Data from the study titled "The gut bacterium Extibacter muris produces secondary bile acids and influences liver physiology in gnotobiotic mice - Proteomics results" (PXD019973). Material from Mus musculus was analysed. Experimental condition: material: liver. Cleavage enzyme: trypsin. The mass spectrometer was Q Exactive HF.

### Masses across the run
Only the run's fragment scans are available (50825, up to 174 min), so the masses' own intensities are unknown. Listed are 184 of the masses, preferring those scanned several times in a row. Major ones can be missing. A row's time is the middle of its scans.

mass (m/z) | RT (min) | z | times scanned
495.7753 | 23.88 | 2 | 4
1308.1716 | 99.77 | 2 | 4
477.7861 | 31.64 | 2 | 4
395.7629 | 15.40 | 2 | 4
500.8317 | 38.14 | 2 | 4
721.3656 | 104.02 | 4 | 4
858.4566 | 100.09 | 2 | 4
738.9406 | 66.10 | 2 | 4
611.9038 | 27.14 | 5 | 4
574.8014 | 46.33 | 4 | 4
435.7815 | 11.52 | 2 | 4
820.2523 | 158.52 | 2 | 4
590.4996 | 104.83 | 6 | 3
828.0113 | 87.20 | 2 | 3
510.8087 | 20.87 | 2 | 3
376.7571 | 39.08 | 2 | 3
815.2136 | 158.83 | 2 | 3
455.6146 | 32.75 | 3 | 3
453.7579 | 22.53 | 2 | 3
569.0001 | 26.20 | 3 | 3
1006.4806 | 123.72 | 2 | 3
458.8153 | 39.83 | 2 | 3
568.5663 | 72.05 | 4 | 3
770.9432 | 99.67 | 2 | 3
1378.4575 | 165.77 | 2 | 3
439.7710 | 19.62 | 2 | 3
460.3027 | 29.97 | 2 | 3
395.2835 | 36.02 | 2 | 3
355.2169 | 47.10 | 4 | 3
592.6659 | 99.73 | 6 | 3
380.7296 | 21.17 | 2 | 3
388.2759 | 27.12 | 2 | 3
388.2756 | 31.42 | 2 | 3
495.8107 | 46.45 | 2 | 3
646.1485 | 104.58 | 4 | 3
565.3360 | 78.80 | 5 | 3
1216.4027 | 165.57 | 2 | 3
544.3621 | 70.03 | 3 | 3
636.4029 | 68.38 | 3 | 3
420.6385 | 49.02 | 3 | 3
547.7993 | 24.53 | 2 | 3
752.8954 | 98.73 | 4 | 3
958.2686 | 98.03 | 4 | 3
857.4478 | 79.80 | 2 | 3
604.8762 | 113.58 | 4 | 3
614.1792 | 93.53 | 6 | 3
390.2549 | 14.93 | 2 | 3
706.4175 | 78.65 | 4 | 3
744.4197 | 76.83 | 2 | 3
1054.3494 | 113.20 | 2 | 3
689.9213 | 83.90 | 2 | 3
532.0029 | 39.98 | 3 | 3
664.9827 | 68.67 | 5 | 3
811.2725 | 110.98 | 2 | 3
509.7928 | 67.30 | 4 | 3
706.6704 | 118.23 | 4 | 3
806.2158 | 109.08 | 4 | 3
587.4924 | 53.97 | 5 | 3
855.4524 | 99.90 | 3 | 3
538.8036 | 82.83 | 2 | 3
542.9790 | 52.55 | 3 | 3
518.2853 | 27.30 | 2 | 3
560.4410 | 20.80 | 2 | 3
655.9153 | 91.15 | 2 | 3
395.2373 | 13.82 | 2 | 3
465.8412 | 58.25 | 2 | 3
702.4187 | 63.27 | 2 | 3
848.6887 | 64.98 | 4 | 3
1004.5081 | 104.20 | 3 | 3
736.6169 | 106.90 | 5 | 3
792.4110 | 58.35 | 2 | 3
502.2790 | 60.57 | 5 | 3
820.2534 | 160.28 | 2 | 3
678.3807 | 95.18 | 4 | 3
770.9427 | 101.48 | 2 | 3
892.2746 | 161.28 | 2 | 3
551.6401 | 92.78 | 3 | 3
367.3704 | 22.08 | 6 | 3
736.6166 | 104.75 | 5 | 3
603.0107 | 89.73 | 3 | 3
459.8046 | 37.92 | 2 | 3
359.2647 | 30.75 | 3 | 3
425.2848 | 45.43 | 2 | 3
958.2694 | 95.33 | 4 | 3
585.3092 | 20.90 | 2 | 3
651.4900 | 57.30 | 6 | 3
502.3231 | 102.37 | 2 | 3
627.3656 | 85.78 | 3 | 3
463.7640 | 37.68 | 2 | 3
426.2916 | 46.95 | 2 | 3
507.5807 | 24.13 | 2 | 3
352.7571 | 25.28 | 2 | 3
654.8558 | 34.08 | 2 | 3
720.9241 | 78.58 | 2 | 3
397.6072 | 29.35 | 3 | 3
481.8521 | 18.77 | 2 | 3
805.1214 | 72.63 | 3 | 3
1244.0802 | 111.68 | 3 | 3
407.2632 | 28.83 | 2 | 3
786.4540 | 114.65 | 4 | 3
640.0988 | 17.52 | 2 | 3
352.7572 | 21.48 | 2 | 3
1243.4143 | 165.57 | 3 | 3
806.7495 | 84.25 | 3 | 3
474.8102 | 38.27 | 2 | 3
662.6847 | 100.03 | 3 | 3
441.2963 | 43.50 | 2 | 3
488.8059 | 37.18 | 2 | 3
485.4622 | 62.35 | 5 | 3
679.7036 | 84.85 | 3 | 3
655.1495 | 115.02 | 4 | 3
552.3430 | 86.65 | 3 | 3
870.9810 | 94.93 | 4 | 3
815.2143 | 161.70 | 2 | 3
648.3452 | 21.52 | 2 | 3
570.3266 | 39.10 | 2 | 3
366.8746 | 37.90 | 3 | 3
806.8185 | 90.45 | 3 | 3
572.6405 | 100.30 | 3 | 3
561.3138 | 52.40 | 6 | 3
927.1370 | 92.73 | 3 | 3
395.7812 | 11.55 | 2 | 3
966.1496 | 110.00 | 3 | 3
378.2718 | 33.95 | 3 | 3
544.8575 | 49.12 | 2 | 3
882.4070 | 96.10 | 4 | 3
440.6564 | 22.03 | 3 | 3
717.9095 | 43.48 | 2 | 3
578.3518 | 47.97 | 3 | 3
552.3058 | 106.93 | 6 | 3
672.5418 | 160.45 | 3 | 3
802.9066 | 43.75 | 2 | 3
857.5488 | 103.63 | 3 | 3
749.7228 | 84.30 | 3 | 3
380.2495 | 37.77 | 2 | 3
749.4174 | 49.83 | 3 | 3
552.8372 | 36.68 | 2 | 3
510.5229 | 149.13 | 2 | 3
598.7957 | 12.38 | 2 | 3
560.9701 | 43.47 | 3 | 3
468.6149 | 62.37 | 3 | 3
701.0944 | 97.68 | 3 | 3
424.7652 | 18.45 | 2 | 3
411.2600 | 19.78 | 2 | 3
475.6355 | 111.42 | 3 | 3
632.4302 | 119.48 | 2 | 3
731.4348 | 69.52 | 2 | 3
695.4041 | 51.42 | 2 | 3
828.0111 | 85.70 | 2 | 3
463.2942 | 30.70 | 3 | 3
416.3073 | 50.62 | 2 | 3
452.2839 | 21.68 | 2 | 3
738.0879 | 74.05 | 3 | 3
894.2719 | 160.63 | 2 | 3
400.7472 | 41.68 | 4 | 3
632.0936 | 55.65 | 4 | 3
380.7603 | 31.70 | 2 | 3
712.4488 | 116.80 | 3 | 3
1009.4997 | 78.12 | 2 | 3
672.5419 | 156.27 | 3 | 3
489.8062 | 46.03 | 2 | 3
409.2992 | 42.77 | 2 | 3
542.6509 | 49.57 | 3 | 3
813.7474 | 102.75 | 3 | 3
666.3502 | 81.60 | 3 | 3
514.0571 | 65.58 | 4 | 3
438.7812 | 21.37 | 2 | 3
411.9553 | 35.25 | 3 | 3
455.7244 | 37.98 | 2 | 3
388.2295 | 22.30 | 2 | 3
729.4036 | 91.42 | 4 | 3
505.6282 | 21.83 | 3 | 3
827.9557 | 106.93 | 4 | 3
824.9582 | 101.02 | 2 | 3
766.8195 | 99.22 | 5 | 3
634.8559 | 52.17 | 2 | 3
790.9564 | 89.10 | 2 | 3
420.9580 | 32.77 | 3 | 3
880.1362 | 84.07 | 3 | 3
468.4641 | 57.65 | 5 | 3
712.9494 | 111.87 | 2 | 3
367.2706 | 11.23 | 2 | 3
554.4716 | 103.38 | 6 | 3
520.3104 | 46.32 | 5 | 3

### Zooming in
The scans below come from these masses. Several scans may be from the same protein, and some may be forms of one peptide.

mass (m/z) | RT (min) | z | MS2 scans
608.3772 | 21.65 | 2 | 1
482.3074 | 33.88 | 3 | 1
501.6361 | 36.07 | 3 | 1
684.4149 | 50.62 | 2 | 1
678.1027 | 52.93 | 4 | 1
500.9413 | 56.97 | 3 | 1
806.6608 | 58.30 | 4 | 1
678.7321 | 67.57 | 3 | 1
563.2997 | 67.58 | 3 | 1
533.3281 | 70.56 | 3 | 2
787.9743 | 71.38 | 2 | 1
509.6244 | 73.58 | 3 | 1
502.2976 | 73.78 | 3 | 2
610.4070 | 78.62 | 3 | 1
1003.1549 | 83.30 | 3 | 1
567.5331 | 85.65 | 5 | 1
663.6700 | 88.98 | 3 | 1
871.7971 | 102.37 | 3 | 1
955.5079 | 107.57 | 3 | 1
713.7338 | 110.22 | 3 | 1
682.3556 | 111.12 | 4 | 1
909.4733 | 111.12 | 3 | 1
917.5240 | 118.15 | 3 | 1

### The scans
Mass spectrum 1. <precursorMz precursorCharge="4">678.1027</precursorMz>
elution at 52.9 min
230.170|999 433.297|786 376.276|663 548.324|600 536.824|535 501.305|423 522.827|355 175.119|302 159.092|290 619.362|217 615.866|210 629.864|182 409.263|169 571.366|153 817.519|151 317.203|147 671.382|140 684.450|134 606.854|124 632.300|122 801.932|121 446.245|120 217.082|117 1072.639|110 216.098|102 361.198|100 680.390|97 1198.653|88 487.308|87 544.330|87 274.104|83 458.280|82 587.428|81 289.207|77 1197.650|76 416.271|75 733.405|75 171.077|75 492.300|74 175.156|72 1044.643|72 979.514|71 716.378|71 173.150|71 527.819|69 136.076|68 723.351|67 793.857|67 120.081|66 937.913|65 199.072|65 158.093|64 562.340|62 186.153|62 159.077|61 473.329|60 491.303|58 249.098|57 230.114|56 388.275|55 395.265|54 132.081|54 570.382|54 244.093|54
Call: (+229.16)-K(+229.16)TEPSAWTQDTGDTNAN(+0.98)GK(+229.16)
Certainty: secure
Source protein: Protein LYRIC (Mtdh, Q80WJ7)
Annotation:
376.28	y1 +K(+229.16)
433.30	y2 +G
548.32	y3 +N(+0.98)
619.36	y4 +A
733.41	y5 +N
587.43	b1 +(+229.16)-K(+229.16)
817.52	b3 +TE
409.26	b3++
501.31	b5++ +PS
1072.64	b6 +A
536.82	b6++
629.86	b7++ +W
680.39	b8++ +T
801.93	b10++ +QD
416.27	y2-NH3
716.38	y5-NH3
492.30	b5-H2O++
527.82	b6-H2O++
671.38	b8-H2O++
1044.64	a6
159.08	SA internal
199.07	DT-H2O internal
216.10	TN internal
217.08	DT internal
230.11	TQ internal
244.09	QD internal
274.10	DTG internal
159.09	imm(W)
230.17	cleaved tag

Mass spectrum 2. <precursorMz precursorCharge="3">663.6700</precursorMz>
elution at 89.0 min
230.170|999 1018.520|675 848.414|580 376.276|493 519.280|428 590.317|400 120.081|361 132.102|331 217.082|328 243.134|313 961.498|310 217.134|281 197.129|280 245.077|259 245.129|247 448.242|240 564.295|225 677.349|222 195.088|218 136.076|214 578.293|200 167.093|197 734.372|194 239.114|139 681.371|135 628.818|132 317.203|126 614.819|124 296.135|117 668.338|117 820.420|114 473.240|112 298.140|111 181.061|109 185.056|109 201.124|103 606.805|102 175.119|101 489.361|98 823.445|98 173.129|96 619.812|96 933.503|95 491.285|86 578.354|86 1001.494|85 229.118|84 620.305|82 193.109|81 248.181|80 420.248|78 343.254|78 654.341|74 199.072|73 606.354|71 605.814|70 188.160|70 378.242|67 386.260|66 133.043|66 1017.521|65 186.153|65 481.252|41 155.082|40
Call: (+229.16)-SMAASGNLGHTPFLDEL
Certainty: secure
Source protein: Cytochrome b-c1 complex subunit 2, mitochondrial (Uqcrc2, Q9DB77)
Annotation:
132.10	y1 +L
317.20	b1 +(+229.16)-S
448.24	b2 +M
519.28	b3 +A
590.32	b4 +A
677.35	b5 +S
734.37	b6 +G
848.41	b7 +N
961.50	b8 +L
1018.52	b9 +G
578.29	b10++ +H
628.82	b11++ +T
243.13	y2-H2O
1001.49	b9-NH3
619.81	b11-H2O++
620.31	b11-NH3++
668.34	b12-H2O++
420.25	a2
491.29	a3
820.42	a7
933.50	a8
167.09	GH-CO internal
195.09	GH internal
201.12	LD-CO internal
217.08	DE-CO internal
217.13	PF-CO internal
229.12	LD internal
239.11	HT internal
245.08	DE internal
245.13	PF internal
296.14	GHT internal
473.24	PFLD internal
120.08	imm(F)
230.17	cleaved tag

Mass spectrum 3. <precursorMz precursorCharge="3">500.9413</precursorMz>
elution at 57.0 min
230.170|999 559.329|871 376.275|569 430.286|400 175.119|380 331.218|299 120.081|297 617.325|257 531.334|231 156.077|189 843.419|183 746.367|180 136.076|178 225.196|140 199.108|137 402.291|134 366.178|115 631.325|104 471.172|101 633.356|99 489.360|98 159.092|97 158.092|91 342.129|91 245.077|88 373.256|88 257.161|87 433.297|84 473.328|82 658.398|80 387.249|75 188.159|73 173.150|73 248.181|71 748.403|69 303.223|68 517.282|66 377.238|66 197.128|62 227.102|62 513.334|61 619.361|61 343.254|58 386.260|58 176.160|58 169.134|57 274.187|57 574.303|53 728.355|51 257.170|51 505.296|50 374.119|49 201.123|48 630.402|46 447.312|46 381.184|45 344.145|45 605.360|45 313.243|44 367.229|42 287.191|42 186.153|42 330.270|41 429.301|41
Call: (+229.16)-TVEVPEDEVVR
Certainty: secure
Source protein: Protein LYRIC (Mtdh, Q80WJ7)
Annotation:
175.12	y1 +R
274.19	y2 +V
373.26	y3 +V
617.33	y5 +DE
746.37	y6 +E
843.42	y7 +P
331.22	b1 +(+229.16)-T
430.29	b2 +V
559.33	b3 +E
658.40	b4 +V
158.09	y1-NH3
257.16	y2-NH3
728.36	y6-H2O
303.22	a1
402.29	a2
531.33	a3
630.40	a4
169.13	VP-CO internal
197.13	VP internal
199.11	PE-CO internal
227.10	PE internal
245.08	ED internal
342.13	PED internal
344.15	DEV internal
374.12	EDE internal
471.17	PEDE internal
230.17	cleaved tag

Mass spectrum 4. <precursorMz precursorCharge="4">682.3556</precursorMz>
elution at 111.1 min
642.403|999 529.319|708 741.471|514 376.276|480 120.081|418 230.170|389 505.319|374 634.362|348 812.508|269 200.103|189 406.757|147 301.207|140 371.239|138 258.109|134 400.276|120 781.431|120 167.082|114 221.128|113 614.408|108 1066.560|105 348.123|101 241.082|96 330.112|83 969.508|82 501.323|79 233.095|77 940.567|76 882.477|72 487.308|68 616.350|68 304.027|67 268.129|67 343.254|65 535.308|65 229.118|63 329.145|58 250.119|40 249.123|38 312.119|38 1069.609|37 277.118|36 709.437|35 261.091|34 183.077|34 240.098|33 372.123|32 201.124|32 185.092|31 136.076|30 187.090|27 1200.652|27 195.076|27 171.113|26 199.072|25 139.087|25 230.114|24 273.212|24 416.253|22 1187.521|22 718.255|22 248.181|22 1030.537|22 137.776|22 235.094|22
Call: (+229.16)-AVEIVAQEMMTDLPSTFEEK(+229.16)
Certainty: secure
Source protein: Sterol carrier protein 2 (Scp2, P32020)
Annotation:
376.28	y1 +K(+229.16)
505.32	y2 +E
634.36	y3 +E
781.43	y4 +F
882.48	y5 +T
969.51	y6 +S
1066.56	y7 +P
301.21	b1 +(+229.16)-A
400.28	b2 +V
529.32	b3 +E
642.40	b4 +I
741.47	b5 +V
812.51	b6 +A
940.57	b7 +Q
1069.61	b8 +E
1200.65	b9 +M
487.31	y2-H2O
616.35	y3-H2O
273.21	a1
501.32	a3
614.41	a4
167.08	PS-H2O internal
171.11	VA internal
185.09	PS internal
200.10	AQ internal
201.12	VE-CO internal
221.13	TF-CO internal
229.12	VE internal
230.11	QE-CO internal
233.10	MT internal
240.10	QE-H2O internal
249.12	TF internal
258.11	QE internal
261.09	EM internal
277.12	FE internal
329.15	AQE internal
330.11	MTD-H2O internal
348.12	MTD internal
120.08	imm(F)
230.17	cleaved tag

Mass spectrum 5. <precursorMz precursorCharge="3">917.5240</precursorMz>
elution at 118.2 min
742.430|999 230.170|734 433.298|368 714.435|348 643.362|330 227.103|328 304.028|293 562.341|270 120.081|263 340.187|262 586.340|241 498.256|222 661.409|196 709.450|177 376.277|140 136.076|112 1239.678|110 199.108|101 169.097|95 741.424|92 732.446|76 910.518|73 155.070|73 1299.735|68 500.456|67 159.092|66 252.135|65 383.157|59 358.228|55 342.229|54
Call: (+229.16)-QLDGVPATIDVLPEIVEAVEGK(+229.16)
Certainty: secure
Source protein: 2-Hydroxyacid oxidase 1 (Hao1, Q9WU19)
Annotation:
376.28	y1 +K(+229.16)
433.30	y2 +G
562.34	y3 +E
661.41	y4 +V
732.45	y5 +A
1299.74	y10
358.23	b1 +(+229.16)-Q
586.34	b3 +LD
643.36	b4 +G
742.43	b5 +V
910.52	b7 +PA
1239.68	b10 +TID
714.44	y5-H2O
169.10	PA internal
199.11	PE-CO internal
227.10	PE internal
340.19	LPE internal
498.26	PATID internal
230.17	cleaved tag

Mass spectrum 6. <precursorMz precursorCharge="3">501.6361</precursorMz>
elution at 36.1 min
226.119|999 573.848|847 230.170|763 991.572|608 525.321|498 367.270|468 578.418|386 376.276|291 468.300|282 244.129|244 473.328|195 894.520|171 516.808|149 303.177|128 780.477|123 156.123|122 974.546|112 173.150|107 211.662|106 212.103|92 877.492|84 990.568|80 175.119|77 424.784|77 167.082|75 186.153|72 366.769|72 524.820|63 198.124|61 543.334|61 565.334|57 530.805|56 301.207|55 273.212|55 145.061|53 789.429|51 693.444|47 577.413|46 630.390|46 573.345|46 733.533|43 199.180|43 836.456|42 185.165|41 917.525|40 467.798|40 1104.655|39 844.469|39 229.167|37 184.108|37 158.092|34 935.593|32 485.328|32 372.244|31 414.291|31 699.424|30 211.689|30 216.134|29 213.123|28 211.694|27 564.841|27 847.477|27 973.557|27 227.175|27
Call: GSVLPNSDK(+229.16)K(+229.16)
Certainty: secure
Source protein: Sterol carrier protein 2 (Scp2, P32020)
Annotation:
376.28	y1 +K(+229.16)
733.53	y2 +K(+229.16)
367.27	y2++
424.78	y3++ +D
935.59	y4 +S
468.30	y4++
525.32	y5++ +N
573.85	y6++ +P
630.39	y7++ +L
145.06	b2 +GS
244.13	b3 +V
516.81	y5-NH3++
564.84	y6-H2O++
565.33	y6-NH3++
226.12	b3-H2O
216.13	a3
184.11	PN-CO internal
212.10	PN internal
230.17	cleaved tag

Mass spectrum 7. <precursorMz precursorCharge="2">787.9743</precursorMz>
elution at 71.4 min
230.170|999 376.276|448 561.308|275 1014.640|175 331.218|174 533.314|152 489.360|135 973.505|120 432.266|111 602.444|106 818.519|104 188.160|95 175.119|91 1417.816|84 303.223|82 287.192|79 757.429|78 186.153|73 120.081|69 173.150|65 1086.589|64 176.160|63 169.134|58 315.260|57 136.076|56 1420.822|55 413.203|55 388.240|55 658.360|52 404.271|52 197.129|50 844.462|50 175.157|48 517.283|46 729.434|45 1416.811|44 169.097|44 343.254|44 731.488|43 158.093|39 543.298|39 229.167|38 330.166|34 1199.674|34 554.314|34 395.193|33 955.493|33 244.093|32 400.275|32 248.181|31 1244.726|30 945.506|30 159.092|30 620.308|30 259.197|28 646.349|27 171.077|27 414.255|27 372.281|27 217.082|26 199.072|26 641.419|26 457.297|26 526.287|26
Call: (+229.16)-TTEPVSELLK(+229.16)
Certainty: secure
Source protein: Cathepsin D (Ctsd, P18242)
Annotation:
376.28	y1 +K(+229.16)
489.36	y2 +L
602.44	y3 +L
731.49	y4 +E
818.52	y5 +S
1014.64	y7 +PV
1244.73	y9 +TE
331.22	b1 +(+229.16)-T
432.27	b2 +T
561.31	b3 +E
658.36	b4 +P
757.43	b5 +V
844.46	b6 +S
973.51	b7 +E
1086.59	b8 +L
1199.67	b9 +L
414.26	b2-H2O
543.30	b3-H2O
955.49	b7-H2O
303.22	a1
404.27	a2
533.31	a3
729.43	a5
945.51	a7
169.13	PV-CO internal
197.13	PV internal
199.07	SE-H2O internal
217.08	SE internal
330.17	SEL internal
413.20	EPVS internal
526.29	PVSEL internal
230.17	cleaved tag

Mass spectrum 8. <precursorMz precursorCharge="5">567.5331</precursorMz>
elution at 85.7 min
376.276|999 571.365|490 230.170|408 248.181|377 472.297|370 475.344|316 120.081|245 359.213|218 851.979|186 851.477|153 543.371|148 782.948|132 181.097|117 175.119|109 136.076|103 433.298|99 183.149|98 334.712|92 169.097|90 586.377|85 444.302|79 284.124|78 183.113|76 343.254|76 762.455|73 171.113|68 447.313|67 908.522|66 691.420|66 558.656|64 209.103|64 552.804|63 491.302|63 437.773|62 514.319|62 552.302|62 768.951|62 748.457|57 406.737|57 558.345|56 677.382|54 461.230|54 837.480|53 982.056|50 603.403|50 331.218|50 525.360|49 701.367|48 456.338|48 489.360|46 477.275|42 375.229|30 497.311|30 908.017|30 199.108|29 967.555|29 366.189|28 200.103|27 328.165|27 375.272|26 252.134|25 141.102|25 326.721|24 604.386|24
Call: (+229.16)-ELVPIAAQLDREHLFPTAQVK(+229.16)
Certainty: probable
Source protein: Short-chain specific acyl-CoA dehydrogenase, mitochondrial (Acads, Q07417)
Annotation:
376.28	y1 +K(+229.16)
475.34	y2 +V
603.40	y3 +Q
359.21	b1 +(+229.16)-E
472.30	b2 +L
571.37	b3 +V
782.95	b12++
851.48	b13++ +H
908.02	b14++ +L
586.38	y3-NH3
768.95	y11-H2O++
331.22	a1
444.30	a2
543.37	a3
171.11	PT-CO internal
181.10	PT-H2O internal
199.11	PT internal
200.10	AQ internal
120.08	imm(F)
230.17	cleaved tag
851.98	b13++ 13C

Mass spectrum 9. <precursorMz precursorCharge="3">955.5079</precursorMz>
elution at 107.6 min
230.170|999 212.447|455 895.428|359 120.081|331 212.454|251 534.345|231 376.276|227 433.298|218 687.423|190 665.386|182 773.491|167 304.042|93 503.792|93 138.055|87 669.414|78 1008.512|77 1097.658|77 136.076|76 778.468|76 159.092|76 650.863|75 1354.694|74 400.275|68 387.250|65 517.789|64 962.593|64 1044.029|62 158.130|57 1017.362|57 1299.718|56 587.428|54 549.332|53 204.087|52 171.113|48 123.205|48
Call: (+229.16)-K(+229.16)ADC(+57.02)TITMADSDLLALMTGK(+229.16) with a sodium ion in place of a proton (+21.982 Da); the site is not settled
Certainty: probable
Source protein: Sterol carrier protein 2 (Scp2, P32020)
Annotation:
376.28	y1 +K(+229.16)
433.30	y2 +G
534.35	y3 +T
665.39	y4 +M
778.47	y5 +L
962.59	y7 +LA
1299.72	y10 +SD(+21.98)L
587.43	b1 +(+229.16)-K(+229.16)
773.49	b3 +AD
387.25	b3++
517.79	b5++ +C(+57.02)T
895.43	b12++
1008.51	b14++ +LL
1044.03	b15++ +A
230.17	cleaved tag

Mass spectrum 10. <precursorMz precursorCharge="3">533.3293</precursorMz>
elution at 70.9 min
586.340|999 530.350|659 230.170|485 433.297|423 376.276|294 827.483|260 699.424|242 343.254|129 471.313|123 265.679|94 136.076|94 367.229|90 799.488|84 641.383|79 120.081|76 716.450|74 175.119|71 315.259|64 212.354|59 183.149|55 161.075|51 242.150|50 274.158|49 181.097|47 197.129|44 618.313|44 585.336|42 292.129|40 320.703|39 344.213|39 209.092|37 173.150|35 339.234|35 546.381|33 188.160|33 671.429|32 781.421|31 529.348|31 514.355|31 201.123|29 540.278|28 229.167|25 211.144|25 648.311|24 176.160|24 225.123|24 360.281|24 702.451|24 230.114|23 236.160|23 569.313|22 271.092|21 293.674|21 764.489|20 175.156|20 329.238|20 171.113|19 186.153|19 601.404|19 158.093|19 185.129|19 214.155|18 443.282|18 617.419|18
Call: (+229.16)-LQN(+0.98)LQLQPGK(+229.16)
Certainty: secure
Source protein: Sterol carrier protein 2 (Scp2, P32020)
Annotation:
376.28	y1 +K(+229.16)
433.30	y2 +G
530.35	y3 +P
265.68	y3++
343.25	b1 +(+229.16)-L
471.31	b2 +Q
586.34	b3 +N(+0.98)
699.42	b4 +L
827.48	b5 +Q
641.38	y4-NH3
569.31	b3-NH3
315.26	a1
671.43	a4
799.49	p++
214.16	LQ-CO internal
242.15	LQ internal
230.17	cleaved tag

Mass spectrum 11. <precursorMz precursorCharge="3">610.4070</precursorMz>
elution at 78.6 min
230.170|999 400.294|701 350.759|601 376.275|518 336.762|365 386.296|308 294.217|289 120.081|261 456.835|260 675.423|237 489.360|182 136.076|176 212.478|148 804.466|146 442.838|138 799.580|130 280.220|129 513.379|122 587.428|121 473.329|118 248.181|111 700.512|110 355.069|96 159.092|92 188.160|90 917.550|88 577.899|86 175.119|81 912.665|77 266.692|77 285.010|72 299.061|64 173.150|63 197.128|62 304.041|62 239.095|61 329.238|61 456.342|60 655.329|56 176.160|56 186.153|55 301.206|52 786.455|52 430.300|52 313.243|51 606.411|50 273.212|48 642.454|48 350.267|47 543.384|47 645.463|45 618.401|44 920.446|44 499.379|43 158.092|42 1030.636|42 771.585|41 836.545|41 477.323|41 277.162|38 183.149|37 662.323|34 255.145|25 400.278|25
Call: (+229.16)-K(+229.16)LVILEGELK(+229.16)
Certainty: secure
Source protein: Tropomyosin alpha-4 chain (Tpm4, Q6IRU2)
Annotation:
376.28	y1 +K(+229.16)
489.36	y2 +L
618.40	y3 +E
675.42	y4 +G
804.47	y5 +E
917.55	y6 +L
1030.64	y7 +I
587.43	b1 +(+229.16)-K(+229.16)
294.22	b1++
700.51	b2 +L
350.76	b2++
799.58	b3 +V
400.29	b3++
912.67	b4 +I
456.84	b4++
513.38	b5++ +L
577.90	b6++ +E
606.41	b7++ +G
786.46	y5-H2O
771.59	a3
230.17	cleaved tag

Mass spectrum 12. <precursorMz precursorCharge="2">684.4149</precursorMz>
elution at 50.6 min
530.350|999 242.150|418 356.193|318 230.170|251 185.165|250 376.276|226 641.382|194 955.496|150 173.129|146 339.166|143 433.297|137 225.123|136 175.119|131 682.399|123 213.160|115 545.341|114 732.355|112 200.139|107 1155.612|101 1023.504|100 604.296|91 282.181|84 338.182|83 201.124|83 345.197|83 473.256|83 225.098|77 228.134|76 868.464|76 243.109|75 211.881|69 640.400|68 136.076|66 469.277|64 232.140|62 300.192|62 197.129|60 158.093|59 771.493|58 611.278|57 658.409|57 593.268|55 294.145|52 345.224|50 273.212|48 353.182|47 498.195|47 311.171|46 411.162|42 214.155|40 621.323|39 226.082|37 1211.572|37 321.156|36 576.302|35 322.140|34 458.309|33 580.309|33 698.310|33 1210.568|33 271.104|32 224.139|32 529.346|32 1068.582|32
Relative to scan 10, this peptide measures about 230.15 Da lighter. Shared peaks include that scan's y1, y2 and y3. Shifted by that mass: that scan's b3 to 356.19, b4 to 469.28.
Call: LQNLQLQPGK(+229.16)
Certainty: secure
Source protein: Sterol carrier protein 2 (Scp2, P32020)
Annotation:
376.28	y1 +K(+229.16)
433.30	y2 +G
530.35	y3 +P
658.41	y4 +Q
771.49	y5 +L
242.15	b2 +LQ
356.19	b3 +N
469.28	b4 +L
640.40	y4-H2O
641.38	y4-NH3
224.14	b2-H2O
225.12	b2-NH3
338.18	b3-H2O
339.17	b3-NH3
580.31	b5-NH3
214.16	a2
200.14	NL-CO internal
228.13	NL internal
243.11	QN internal
230.17	cleaved tag

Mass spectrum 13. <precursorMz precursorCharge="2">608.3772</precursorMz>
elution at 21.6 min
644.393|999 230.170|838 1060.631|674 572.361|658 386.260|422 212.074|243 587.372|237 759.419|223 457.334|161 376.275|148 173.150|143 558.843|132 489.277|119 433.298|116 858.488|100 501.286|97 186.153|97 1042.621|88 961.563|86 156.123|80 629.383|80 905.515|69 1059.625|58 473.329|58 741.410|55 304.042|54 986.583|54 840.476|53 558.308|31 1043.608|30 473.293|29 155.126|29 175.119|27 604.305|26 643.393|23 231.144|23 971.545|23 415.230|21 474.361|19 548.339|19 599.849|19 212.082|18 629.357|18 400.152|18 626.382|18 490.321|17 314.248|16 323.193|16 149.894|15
Call: VK(+229.16)DGPGGK(+229.16)
Certainty: secure
Source protein: Sterol carrier protein 2 (Scp2, P32020)
Annotation:
376.28	y1 +K(+229.16)
433.30	y2 +G
490.32	y3 +G
587.37	y4 +P
644.39	y5 +G
759.42	y6 +D
558.84	y7++ +K(+229.16)
457.33	b2 +VK(+229.16)
572.36	b3 +D
629.38	b4 +G
840.48	b7 +PGG
473.29	y3-NH3
741.41	y6-H2O
230.17	cleaved tag

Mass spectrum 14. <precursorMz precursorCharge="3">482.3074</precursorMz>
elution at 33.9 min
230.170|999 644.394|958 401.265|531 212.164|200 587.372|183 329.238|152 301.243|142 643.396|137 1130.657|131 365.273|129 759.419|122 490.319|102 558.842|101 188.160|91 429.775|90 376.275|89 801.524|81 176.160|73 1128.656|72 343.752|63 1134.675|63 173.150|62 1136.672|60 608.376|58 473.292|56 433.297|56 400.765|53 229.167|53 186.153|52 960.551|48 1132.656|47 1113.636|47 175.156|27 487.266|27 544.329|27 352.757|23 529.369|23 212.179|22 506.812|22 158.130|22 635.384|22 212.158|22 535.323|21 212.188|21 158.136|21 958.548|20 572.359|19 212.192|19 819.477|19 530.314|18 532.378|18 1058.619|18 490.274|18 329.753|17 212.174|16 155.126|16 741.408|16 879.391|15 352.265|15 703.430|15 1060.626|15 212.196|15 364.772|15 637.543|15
Relative to scan 13, the neutral mass is about 229.16 Da heavier. Recurring here: scan 13's y1, y2, y3, y4, y5, y6 and y7++. Shifted by that mass: scan 13's b3 to 801.52.
Call: (+229.16)-VK(+229.16)DGPGGK(+229.16)
Certainty: secure
Source protein: Sterol carrier protein 2 (Scp2, P32020)
Annotation:
376.28	y1 +K(+229.16)
433.30	y2 +G
490.32	y3 +G
587.37	y4 +P
644.39	y5 +G
759.42	y6 +D
558.84	y7++ +K(+229.16)
329.24	b1 +(+229.16)-V
343.75	b2++ +K(+229.16)
801.52	b3 +D
401.27	b3++
429.78	b4++ +G
506.81	b6++ +PG
535.32	b7++ +G
473.29	y3-NH3
741.41	y6-H2O
301.24	a1
530.31	K(+229.16)DG internal
230.17	cleaved tag

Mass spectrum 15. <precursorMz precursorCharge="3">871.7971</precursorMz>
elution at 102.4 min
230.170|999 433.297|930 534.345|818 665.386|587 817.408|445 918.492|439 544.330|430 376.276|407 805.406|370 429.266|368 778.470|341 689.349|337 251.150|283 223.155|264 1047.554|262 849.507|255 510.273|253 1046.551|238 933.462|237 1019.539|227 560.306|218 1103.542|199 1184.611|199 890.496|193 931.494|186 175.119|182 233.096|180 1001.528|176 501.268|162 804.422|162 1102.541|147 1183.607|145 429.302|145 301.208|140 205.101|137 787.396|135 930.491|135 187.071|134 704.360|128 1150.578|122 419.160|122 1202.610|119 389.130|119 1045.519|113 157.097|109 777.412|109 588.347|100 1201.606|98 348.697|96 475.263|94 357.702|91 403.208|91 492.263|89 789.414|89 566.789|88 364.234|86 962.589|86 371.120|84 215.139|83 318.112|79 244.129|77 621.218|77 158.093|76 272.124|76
Relative to scan 9, this peptide measures about 251.13 Da lighter. Recurring here: that scan's y1, y2, y3, y4, y5 and y7.
Call: K(+229.16)ADC(+57.02)TITMADSDLLALMTGK(+229.16)
Certainty: secure
Source protein: Sterol carrier protein 2 (Scp2, P32020)
Annotation:
376.28	y1 +K(+229.16)
433.30	y2 +G
534.35	y3 +T
665.39	y4 +M
778.47	y5 +L
849.51	y6 +A
962.59	y7 +L
429.30	b2 +K(+229.16)A
544.33	b3 +D
704.36	b4 +C(+57.02)
805.41	b5 +T
403.21	b5++
918.49	b6 +I
1019.54	b7 +T
510.27	b7++
1150.58	b8 +M
789.41	y13-NH3++
787.40	b5-H2O
1001.53	b7-H2O
501.27	b7-H2O++
566.79	b8-H2O++
777.41	a5
890.50	a6
187.07	AD internal
205.10	TM-CO internal
215.14	TI internal
233.10	TM internal
318.11	MAD internal
389.13	ADSD internal
419.16	TMAD internal
230.17	cleaved tag

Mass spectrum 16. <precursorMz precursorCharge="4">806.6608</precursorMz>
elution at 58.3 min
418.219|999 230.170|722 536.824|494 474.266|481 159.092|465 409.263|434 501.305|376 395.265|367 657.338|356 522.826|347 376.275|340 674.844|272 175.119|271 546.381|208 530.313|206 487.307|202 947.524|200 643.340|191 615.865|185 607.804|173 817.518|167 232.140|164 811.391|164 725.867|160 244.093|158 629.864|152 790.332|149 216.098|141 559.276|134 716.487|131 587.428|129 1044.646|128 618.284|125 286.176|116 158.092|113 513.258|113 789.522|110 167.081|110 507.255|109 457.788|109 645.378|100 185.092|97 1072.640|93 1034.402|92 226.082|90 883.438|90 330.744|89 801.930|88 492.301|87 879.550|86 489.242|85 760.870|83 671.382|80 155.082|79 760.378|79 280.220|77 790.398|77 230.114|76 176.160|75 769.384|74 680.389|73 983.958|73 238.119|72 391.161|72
Compared with scan 1, the neutral mass is about 514.23 Da heavier. Shared peaks include that scan's b3, b3++, b5++, b6, b6++, b7++, b8++ and b10++. Shifted by that mass: that scan's y2 to 947.52 (y6 here).
Call: (+229.16)-K(+229.16)TEPSAWTQDTGDTNAN(+0.98)GK(+229.16)DWGR
Certainty: secure
Source protein: Protein LYRIC (Mtdh, Q80WJ7)
Annotation:
175.12	y1 +R
232.14	y2 +G
418.22	y3 +W
947.52	y6 +GK(+229.16)D
474.27	y6++
674.84	y10++
760.87	y12++ +GD
811.39	y13++ +T
587.43	b1 +(+229.16)-K(+229.16)
817.52	b3 +TE
409.26	b3++
457.79	b4++ +P
501.31	b5++ +S
1072.64	b6 +A
536.82	b6++
629.86	b7++ +W
680.39	b8++ +T
801.93	b10++ +QD
158.09	y1-NH3
492.30	b5-H2O++
671.38	b8-H2O++
789.52	a3
1044.65	a6
167.08	PS-H2O internal
185.09	PS internal
216.10	TN internal
230.11	TQ internal
244.09	QD internal
530.31	N(+0.98)GK(+229.16) internal
159.09	imm(W)
230.17	cleaved tag

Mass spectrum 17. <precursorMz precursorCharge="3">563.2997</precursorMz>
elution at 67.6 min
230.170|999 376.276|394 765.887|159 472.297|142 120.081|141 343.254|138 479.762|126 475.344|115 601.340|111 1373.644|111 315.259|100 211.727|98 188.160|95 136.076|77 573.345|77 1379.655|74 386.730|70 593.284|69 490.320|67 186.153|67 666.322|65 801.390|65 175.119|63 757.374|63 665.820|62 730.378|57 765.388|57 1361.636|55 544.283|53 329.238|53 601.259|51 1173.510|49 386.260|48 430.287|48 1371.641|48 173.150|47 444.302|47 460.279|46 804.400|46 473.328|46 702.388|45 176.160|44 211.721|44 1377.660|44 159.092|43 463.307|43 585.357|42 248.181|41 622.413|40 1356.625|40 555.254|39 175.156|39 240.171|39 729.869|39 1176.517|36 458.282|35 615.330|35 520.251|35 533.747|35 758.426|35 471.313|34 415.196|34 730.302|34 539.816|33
Call: (+229.16)-LEEEGEQFVK(+229.16) and a sodium ion in place of a proton (+21.982 Da), position not fixed by the fragments
Certainty: probable
Source protein: Sterol carrier protein 2 (Scp2, P32020)
Annotation:
376.28	y1 +K(+229.16)
475.34	y2 +V
622.41	y3 +F
479.76	y6++ +GE(+21.98)Q
544.28	y7++ +E
343.25	b1 +(+229.16)-L
472.30	b2 +E
601.34	b3 +E
730.38	b4 +E
315.26	a1
444.30	a2
573.35	a3
702.39	a4
120.08	imm(F)
230.17	cleaved tag

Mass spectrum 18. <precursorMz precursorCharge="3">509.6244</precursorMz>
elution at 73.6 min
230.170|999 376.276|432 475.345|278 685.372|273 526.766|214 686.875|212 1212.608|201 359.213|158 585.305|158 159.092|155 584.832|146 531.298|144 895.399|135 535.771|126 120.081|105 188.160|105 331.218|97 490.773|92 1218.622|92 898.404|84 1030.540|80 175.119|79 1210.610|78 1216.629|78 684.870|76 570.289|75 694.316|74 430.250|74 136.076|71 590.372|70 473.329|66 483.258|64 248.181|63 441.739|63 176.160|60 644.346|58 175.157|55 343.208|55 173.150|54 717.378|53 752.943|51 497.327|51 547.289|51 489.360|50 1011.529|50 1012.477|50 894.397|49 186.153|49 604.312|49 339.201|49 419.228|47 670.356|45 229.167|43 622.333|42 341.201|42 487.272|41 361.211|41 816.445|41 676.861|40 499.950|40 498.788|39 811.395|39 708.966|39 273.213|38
Call: (+229.16)-EATWVVDVK(+229.16) with a sodium ion in place of a proton (+21.982 Da); the site is not settled
Certainty: probable
Source protein: Sterol carrier protein 2 (Scp2, P32020)
Annotation:
376.28	y1 +K(+229.16)
475.35	y2 +V
498.79	y6++
584.83	y8++ +AT
359.21	b1 +(+229.16)-E
430.25	b2 +A
531.30	b3 +T
717.38	b4 +W
816.45	b5 +V
331.22	a1
159.09	imm(W)
230.17	cleaved tag

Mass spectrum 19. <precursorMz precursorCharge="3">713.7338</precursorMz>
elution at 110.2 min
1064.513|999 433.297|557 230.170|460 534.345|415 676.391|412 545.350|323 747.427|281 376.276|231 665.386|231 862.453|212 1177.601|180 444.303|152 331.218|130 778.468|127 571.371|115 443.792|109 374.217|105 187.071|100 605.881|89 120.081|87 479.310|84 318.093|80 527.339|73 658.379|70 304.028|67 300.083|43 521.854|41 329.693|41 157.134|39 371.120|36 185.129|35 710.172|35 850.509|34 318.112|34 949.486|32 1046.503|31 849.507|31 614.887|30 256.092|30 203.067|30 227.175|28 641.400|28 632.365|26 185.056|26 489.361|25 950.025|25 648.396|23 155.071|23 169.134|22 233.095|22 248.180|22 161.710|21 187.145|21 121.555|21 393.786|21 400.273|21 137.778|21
Against scan 15, the neutral mass is about 474.19 Da lighter. Shared peaks include that scan's y1, y2, y3, y4, y5 and y6. Moved by the same mass: scan 15's b5 to 331.22 (b1 here), b6 to 444.30 (b2 here), b7 to 545.35 (b3 here), b8 to 676.39 (b4 here).
Call: (+229.16)-TITMADSDLLALMTGK(+229.16)
Certainty: secure
Source protein: Sterol carrier protein 2 (Scp2, P32020)
Annotation:
376.28	y1 +K(+229.16)
433.30	y2 +G
534.35	y3 +T
665.39	y4 +M
778.47	y5 +L
849.51	y6 +A
331.22	b1 +(+229.16)-T
444.30	b2 +I
545.35	b3 +T
676.39	b4 +M
747.43	b5 +A
862.45	b6 +D
949.49	b7 +S
1064.51	b8 +D
1177.60	b9 +L
527.34	b3-H2O
658.38	b4-H2O
1046.50	b8-H2O
648.40	a4
157.13	LA-CO internal
185.06	DS-H2O internal
185.13	LA internal
187.07	AD internal
203.07	DS internal
227.18	LL internal
233.10	TM internal
300.08	DSD-H2O internal
318.09	DSD internal
318.11	MAD internal
230.17	cleaved tag

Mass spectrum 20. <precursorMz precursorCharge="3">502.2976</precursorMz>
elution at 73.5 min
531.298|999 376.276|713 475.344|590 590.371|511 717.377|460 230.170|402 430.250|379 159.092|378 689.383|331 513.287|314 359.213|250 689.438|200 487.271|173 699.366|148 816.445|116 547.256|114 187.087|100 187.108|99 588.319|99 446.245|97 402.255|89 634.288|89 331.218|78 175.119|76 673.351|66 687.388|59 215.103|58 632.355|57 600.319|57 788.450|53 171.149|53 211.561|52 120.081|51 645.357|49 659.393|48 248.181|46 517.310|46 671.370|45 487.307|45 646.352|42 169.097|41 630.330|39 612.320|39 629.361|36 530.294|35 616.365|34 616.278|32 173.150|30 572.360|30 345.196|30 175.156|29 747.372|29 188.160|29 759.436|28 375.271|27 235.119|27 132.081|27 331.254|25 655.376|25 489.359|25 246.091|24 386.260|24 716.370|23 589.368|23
Compared with scan 18, the neutral mass is about 21.98 Da lighter. Shared peaks include that scan's b1, b2, b3, b4, b5, y1 and y2.
Call: (+229.16)-EATWVVDVK(+229.16)
Certainty: secure
Source protein: Sterol carrier protein 2 (Scp2, P32020)
Annotation:
376.28	y1 +K(+229.16)
475.34	y2 +V
590.37	y3 +D
689.44	y4 +V
359.21	b1 +(+229.16)-E
430.25	b2 +A
531.30	b3 +T
717.38	b4 +W
816.45	b5 +V
572.36	y3-H2O
513.29	b3-H2O
699.37	b4-H2O
331.22	a1
402.26	a2
689.38	a4
788.45	a5
187.11	VD-CO internal
215.10	VD internal
159.09	imm(W)
230.17	cleaved tag

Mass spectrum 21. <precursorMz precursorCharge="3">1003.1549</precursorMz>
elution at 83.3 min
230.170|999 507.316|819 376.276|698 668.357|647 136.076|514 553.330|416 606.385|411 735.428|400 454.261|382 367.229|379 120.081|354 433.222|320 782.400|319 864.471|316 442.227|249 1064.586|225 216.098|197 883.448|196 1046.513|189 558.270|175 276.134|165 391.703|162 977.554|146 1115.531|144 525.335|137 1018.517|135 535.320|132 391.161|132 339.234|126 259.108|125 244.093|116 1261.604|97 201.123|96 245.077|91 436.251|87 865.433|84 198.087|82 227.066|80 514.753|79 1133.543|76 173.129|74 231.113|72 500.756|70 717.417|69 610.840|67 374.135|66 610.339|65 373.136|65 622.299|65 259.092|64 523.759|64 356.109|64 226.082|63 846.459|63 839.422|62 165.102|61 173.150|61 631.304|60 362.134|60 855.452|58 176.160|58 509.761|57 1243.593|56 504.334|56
Call: (+229.16)-HSVN(+0.98)NTYSQFQDEYSLEEVMK(+229.16)
Certainty: probable
Other candidates: (+229.16)-HSVNN(+0.98)TYSQFQDEYSLEEVMK(+229.16) (outside chance)
Too few site-determining ions to place the modification firmly.
Source protein: Sterol carrier protein 2 (Scp2, P32020)
Annotation, assuming the first:
376.28	y1 +K(+229.16)
507.32	y2 +M
606.39	y3 +V
735.43	y4 +E
864.47	y5 +E
977.55	y6 +L
1064.59	y7 +S
367.23	b1 +(+229.16)-H
454.26	b2 +S
553.33	b3 +V
668.36	b4 +N(+0.98)
782.40	b5 +N
391.70	b5++
883.45	b6 +T
442.23	b6++
1046.51	b7 +Y
523.76	b7++
1133.54	b8 +S
1261.60	b9 +Q
631.30	b9++
717.42	y4-H2O
846.46	y5-H2O
436.25	b2-H2O
535.32	b3-H2O
865.43	b6-H2O
433.22	b6-H2O++
514.75	b7-H2O++
1115.53	b8-H2O
558.27	b8-H2O++
1243.59	b9-H2O
622.30	b9-H2O++
339.23	a1
525.34	a3
855.45	a6
1018.52	a7
173.13	SL-CO internal
198.09	NT-H2O internal
201.12	SL internal
216.10	NT internal
227.07	DE-H2O internal
244.09	QD internal
245.08	DE internal
259.09	EE internal
276.13	QF internal
373.14	QDE internal
391.16	FQD internal
120.08	imm(F)
136.08	imm(Y)
230.17	cleaved tag

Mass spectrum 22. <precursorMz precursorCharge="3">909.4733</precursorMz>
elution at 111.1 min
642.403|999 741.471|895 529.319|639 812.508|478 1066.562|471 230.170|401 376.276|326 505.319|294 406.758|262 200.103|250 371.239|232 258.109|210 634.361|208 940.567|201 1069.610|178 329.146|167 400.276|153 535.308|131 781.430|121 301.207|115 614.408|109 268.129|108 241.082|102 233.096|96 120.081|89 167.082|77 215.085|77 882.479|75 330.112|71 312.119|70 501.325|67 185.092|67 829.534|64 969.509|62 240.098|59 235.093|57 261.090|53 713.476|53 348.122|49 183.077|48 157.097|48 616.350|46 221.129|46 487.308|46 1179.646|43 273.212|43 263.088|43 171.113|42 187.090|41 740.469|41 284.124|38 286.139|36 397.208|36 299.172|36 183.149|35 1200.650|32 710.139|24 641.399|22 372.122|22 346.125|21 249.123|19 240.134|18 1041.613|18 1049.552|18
Same neutral mass as scan 4, in a different charge state and at about the same time. Shared peaks include scan 4's b9, y1, y2, y3, y4, y5, y6 and y7.
Call: (+229.16)-AVEIVAQEMMTDLPSTFEEK(+229.16)
Certainty: secure
Source protein: Sterol carrier protein 2 (Scp2, P32020)
Annotation:
376.28	y1 +K(+229.16)
505.32	y2 +E
634.36	y3 +E
781.43	y4 +F
882.48	y5 +T
969.51	y6 +S
1066.56	y7 +P
1179.65	y8 +L
301.21	b1 +(+229.16)-A
400.28	b2 +V
529.32	b3 +E
642.40	b4 +I
741.47	b5 +V
812.51	b6 +A
940.57	b7 +Q
1069.61	b8 +E
1200.65	b9 +M
487.31	y2-H2O
616.35	y3-H2O
273.21	a1
501.33	a3
614.41	a4
713.48	a5
1041.61	a8
157.10	PS-CO internal
167.08	PS-H2O internal
171.11	VA internal
185.09	PS internal
200.10	AQ internal
215.09	MT-H2O internal
221.13	TF-CO internal
233.10	MT internal
235.09	MM-CO internal
240.10	QE-H2O internal
249.12	TF internal
258.11	QE internal
261.09	EM internal
263.09	MM internal
268.13	PST-H2O internal
286.14	PST internal
299.17	VAQ internal
329.15	AQE internal
330.11	MTD-H2O internal
348.12	MTD internal
120.08	imm(F)
230.17	cleaved tag

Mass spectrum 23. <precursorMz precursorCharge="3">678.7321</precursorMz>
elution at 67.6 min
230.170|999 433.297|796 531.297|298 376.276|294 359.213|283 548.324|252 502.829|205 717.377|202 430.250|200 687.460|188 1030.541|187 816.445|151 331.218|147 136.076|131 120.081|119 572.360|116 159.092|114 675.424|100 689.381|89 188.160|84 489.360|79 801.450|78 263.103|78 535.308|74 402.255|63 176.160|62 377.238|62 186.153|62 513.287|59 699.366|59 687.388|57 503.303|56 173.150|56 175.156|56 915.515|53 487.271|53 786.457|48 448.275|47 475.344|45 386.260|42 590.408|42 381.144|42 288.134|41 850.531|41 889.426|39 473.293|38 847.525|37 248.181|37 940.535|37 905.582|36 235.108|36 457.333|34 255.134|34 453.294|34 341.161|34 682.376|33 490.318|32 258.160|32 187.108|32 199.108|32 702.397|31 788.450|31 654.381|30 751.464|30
Relative to scan 20, this peptide measures about 529.30 Da heavier. Shared peaks include that scan's b1, b2, b3, b4, b5 and y1.
Call: (+229.16)-EATWVVDVK(+229.16)N(+0.98)GK(+229.16)
Certainty: secure
Source protein: Sterol carrier protein 2 (Scp2, P32020)
Annotation:
376.28	y1 +K(+229.16)
433.30	y2 +G
548.32	y3 +N(+0.98)
905.58	y4 +K(+229.16)
453.29	y4++
502.83	y5++ +V
359.21	b1 +(+229.16)-E
430.25	b2 +A
531.30	b3 +T
717.38	b4 +W
816.45	b5 +V
915.52	b6 +V
1030.54	b7 +D
801.45	b10++ +VK(+229.16)N(+0.98)
513.29	b3-H2O
699.37	b4-H2O
331.22	a1
402.26	a2
503.30	a3
689.38	a4
788.45	a5
288.13	TW internal
457.33	VK(+229.16) internal
473.29	K(+229.16)N(+0.98) internal
572.36	DVK(+229.16) internal
687.39	DVK(+229.16)N(+0.98) internal
159.09	imm(W)
230.17	cleaved tag

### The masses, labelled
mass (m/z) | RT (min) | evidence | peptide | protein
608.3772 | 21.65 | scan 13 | VK(+229.16)DGPGGK(+229.16) | Scp2
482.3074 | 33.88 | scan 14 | (+229.16)-VK(+229.16)DGPGGK(+229.16) | Scp2
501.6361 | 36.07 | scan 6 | GSVLPNSDK(+229.16)K(+229.16) | Scp2
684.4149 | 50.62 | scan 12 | LQNLQLQPGK(+229.16) | Scp2
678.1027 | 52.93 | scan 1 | (+229.16)-K(+229.16)TEPSAWTQDTGDTNAN(+0.98)GK(+229.16) | Mtdh
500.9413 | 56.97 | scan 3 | (+229.16)-TVEVPEDEVVR | Mtdh
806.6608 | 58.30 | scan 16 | (+229.16)-K(+229.16)TEPSAWTQDTGDTNAN(+0.98)GK(+229.16)DWGR | Mtdh
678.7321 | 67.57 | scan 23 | (+229.16)-EATWVVDVK(+229.16)N(+0.98)GK(+229.16) | Scp2
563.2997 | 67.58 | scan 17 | (+229.16)-LEEEGEQFVK(+229.16), carrying a sodium ion in place of a proton (+21.982 Da) at an undetermined site | Scp2
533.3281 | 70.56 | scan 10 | (+229.16)-LQN(+0.98)LQLQPGK(+229.16) | Scp2
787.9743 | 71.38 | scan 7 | (+229.16)-TTEPVSELLK(+229.16) | Ctsd
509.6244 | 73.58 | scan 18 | (+229.16)-EATWVVDVK(+229.16) and a sodium ion in place of a proton (+21.982 Da), position not fixed by the fragments | Scp2
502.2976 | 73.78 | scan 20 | (+229.16)-EATWVVDVK(+229.16) | Scp2
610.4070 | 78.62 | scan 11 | (+229.16)-K(+229.16)LVILEGELK(+229.16) | Tpm4
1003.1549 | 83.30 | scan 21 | (+229.16)-HSVN(+0.98)NTYSQFQDEYSLEEVMK(+229.16) (site uncertain) | Scp2
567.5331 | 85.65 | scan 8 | (+229.16)-ELVPIAAQLDREHLFPTAQVK(+229.16) | Acads
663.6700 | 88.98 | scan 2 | (+229.16)-SMAASGNLGHTPFLDEL | Uqcrc2
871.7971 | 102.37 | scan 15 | K(+229.16)ADC(+57.02)TITMADSDLLALMTGK(+229.16) | Scp2
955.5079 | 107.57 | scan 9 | (+229.16)-K(+229.16)ADC(+57.02)TITMADSDLLALMTGK(+229.16), carrying a sodium ion in place of a proton (+21.982 Da) at an undetermined site | Scp2
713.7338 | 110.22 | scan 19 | (+229.16)-TITMADSDLLALMTGK(+229.16) | Scp2
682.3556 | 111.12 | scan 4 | (+229.16)-AVEIVAQEMMTDLPSTFEEK(+229.16) | Scp2
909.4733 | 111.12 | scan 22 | (+229.16)-AVEIVAQEMMTDLPSTFEEK(+229.16) | Scp2
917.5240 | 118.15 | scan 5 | (+229.16)-QLDGVPATIDVLPEIVEAVEGK(+229.16) | Hao1

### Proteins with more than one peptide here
- Scans 1, 3 and 16: 3 peptides of Protein LYRIC (Mtdh, Q80WJ7). These scans cover residues 131-141 and 313-335 of its 579 residues.
- Scans 4, 6, 9, 10, 12, 13, 14, 15, 17, 18, 19, 20, 21, 22 and 23: 10 peptides of Sterol carrier protein 2 (Scp2, P32020). These scans cover residues 191-211, 251-270, 444-453, 463-511 and 535-544 of its 547 residues.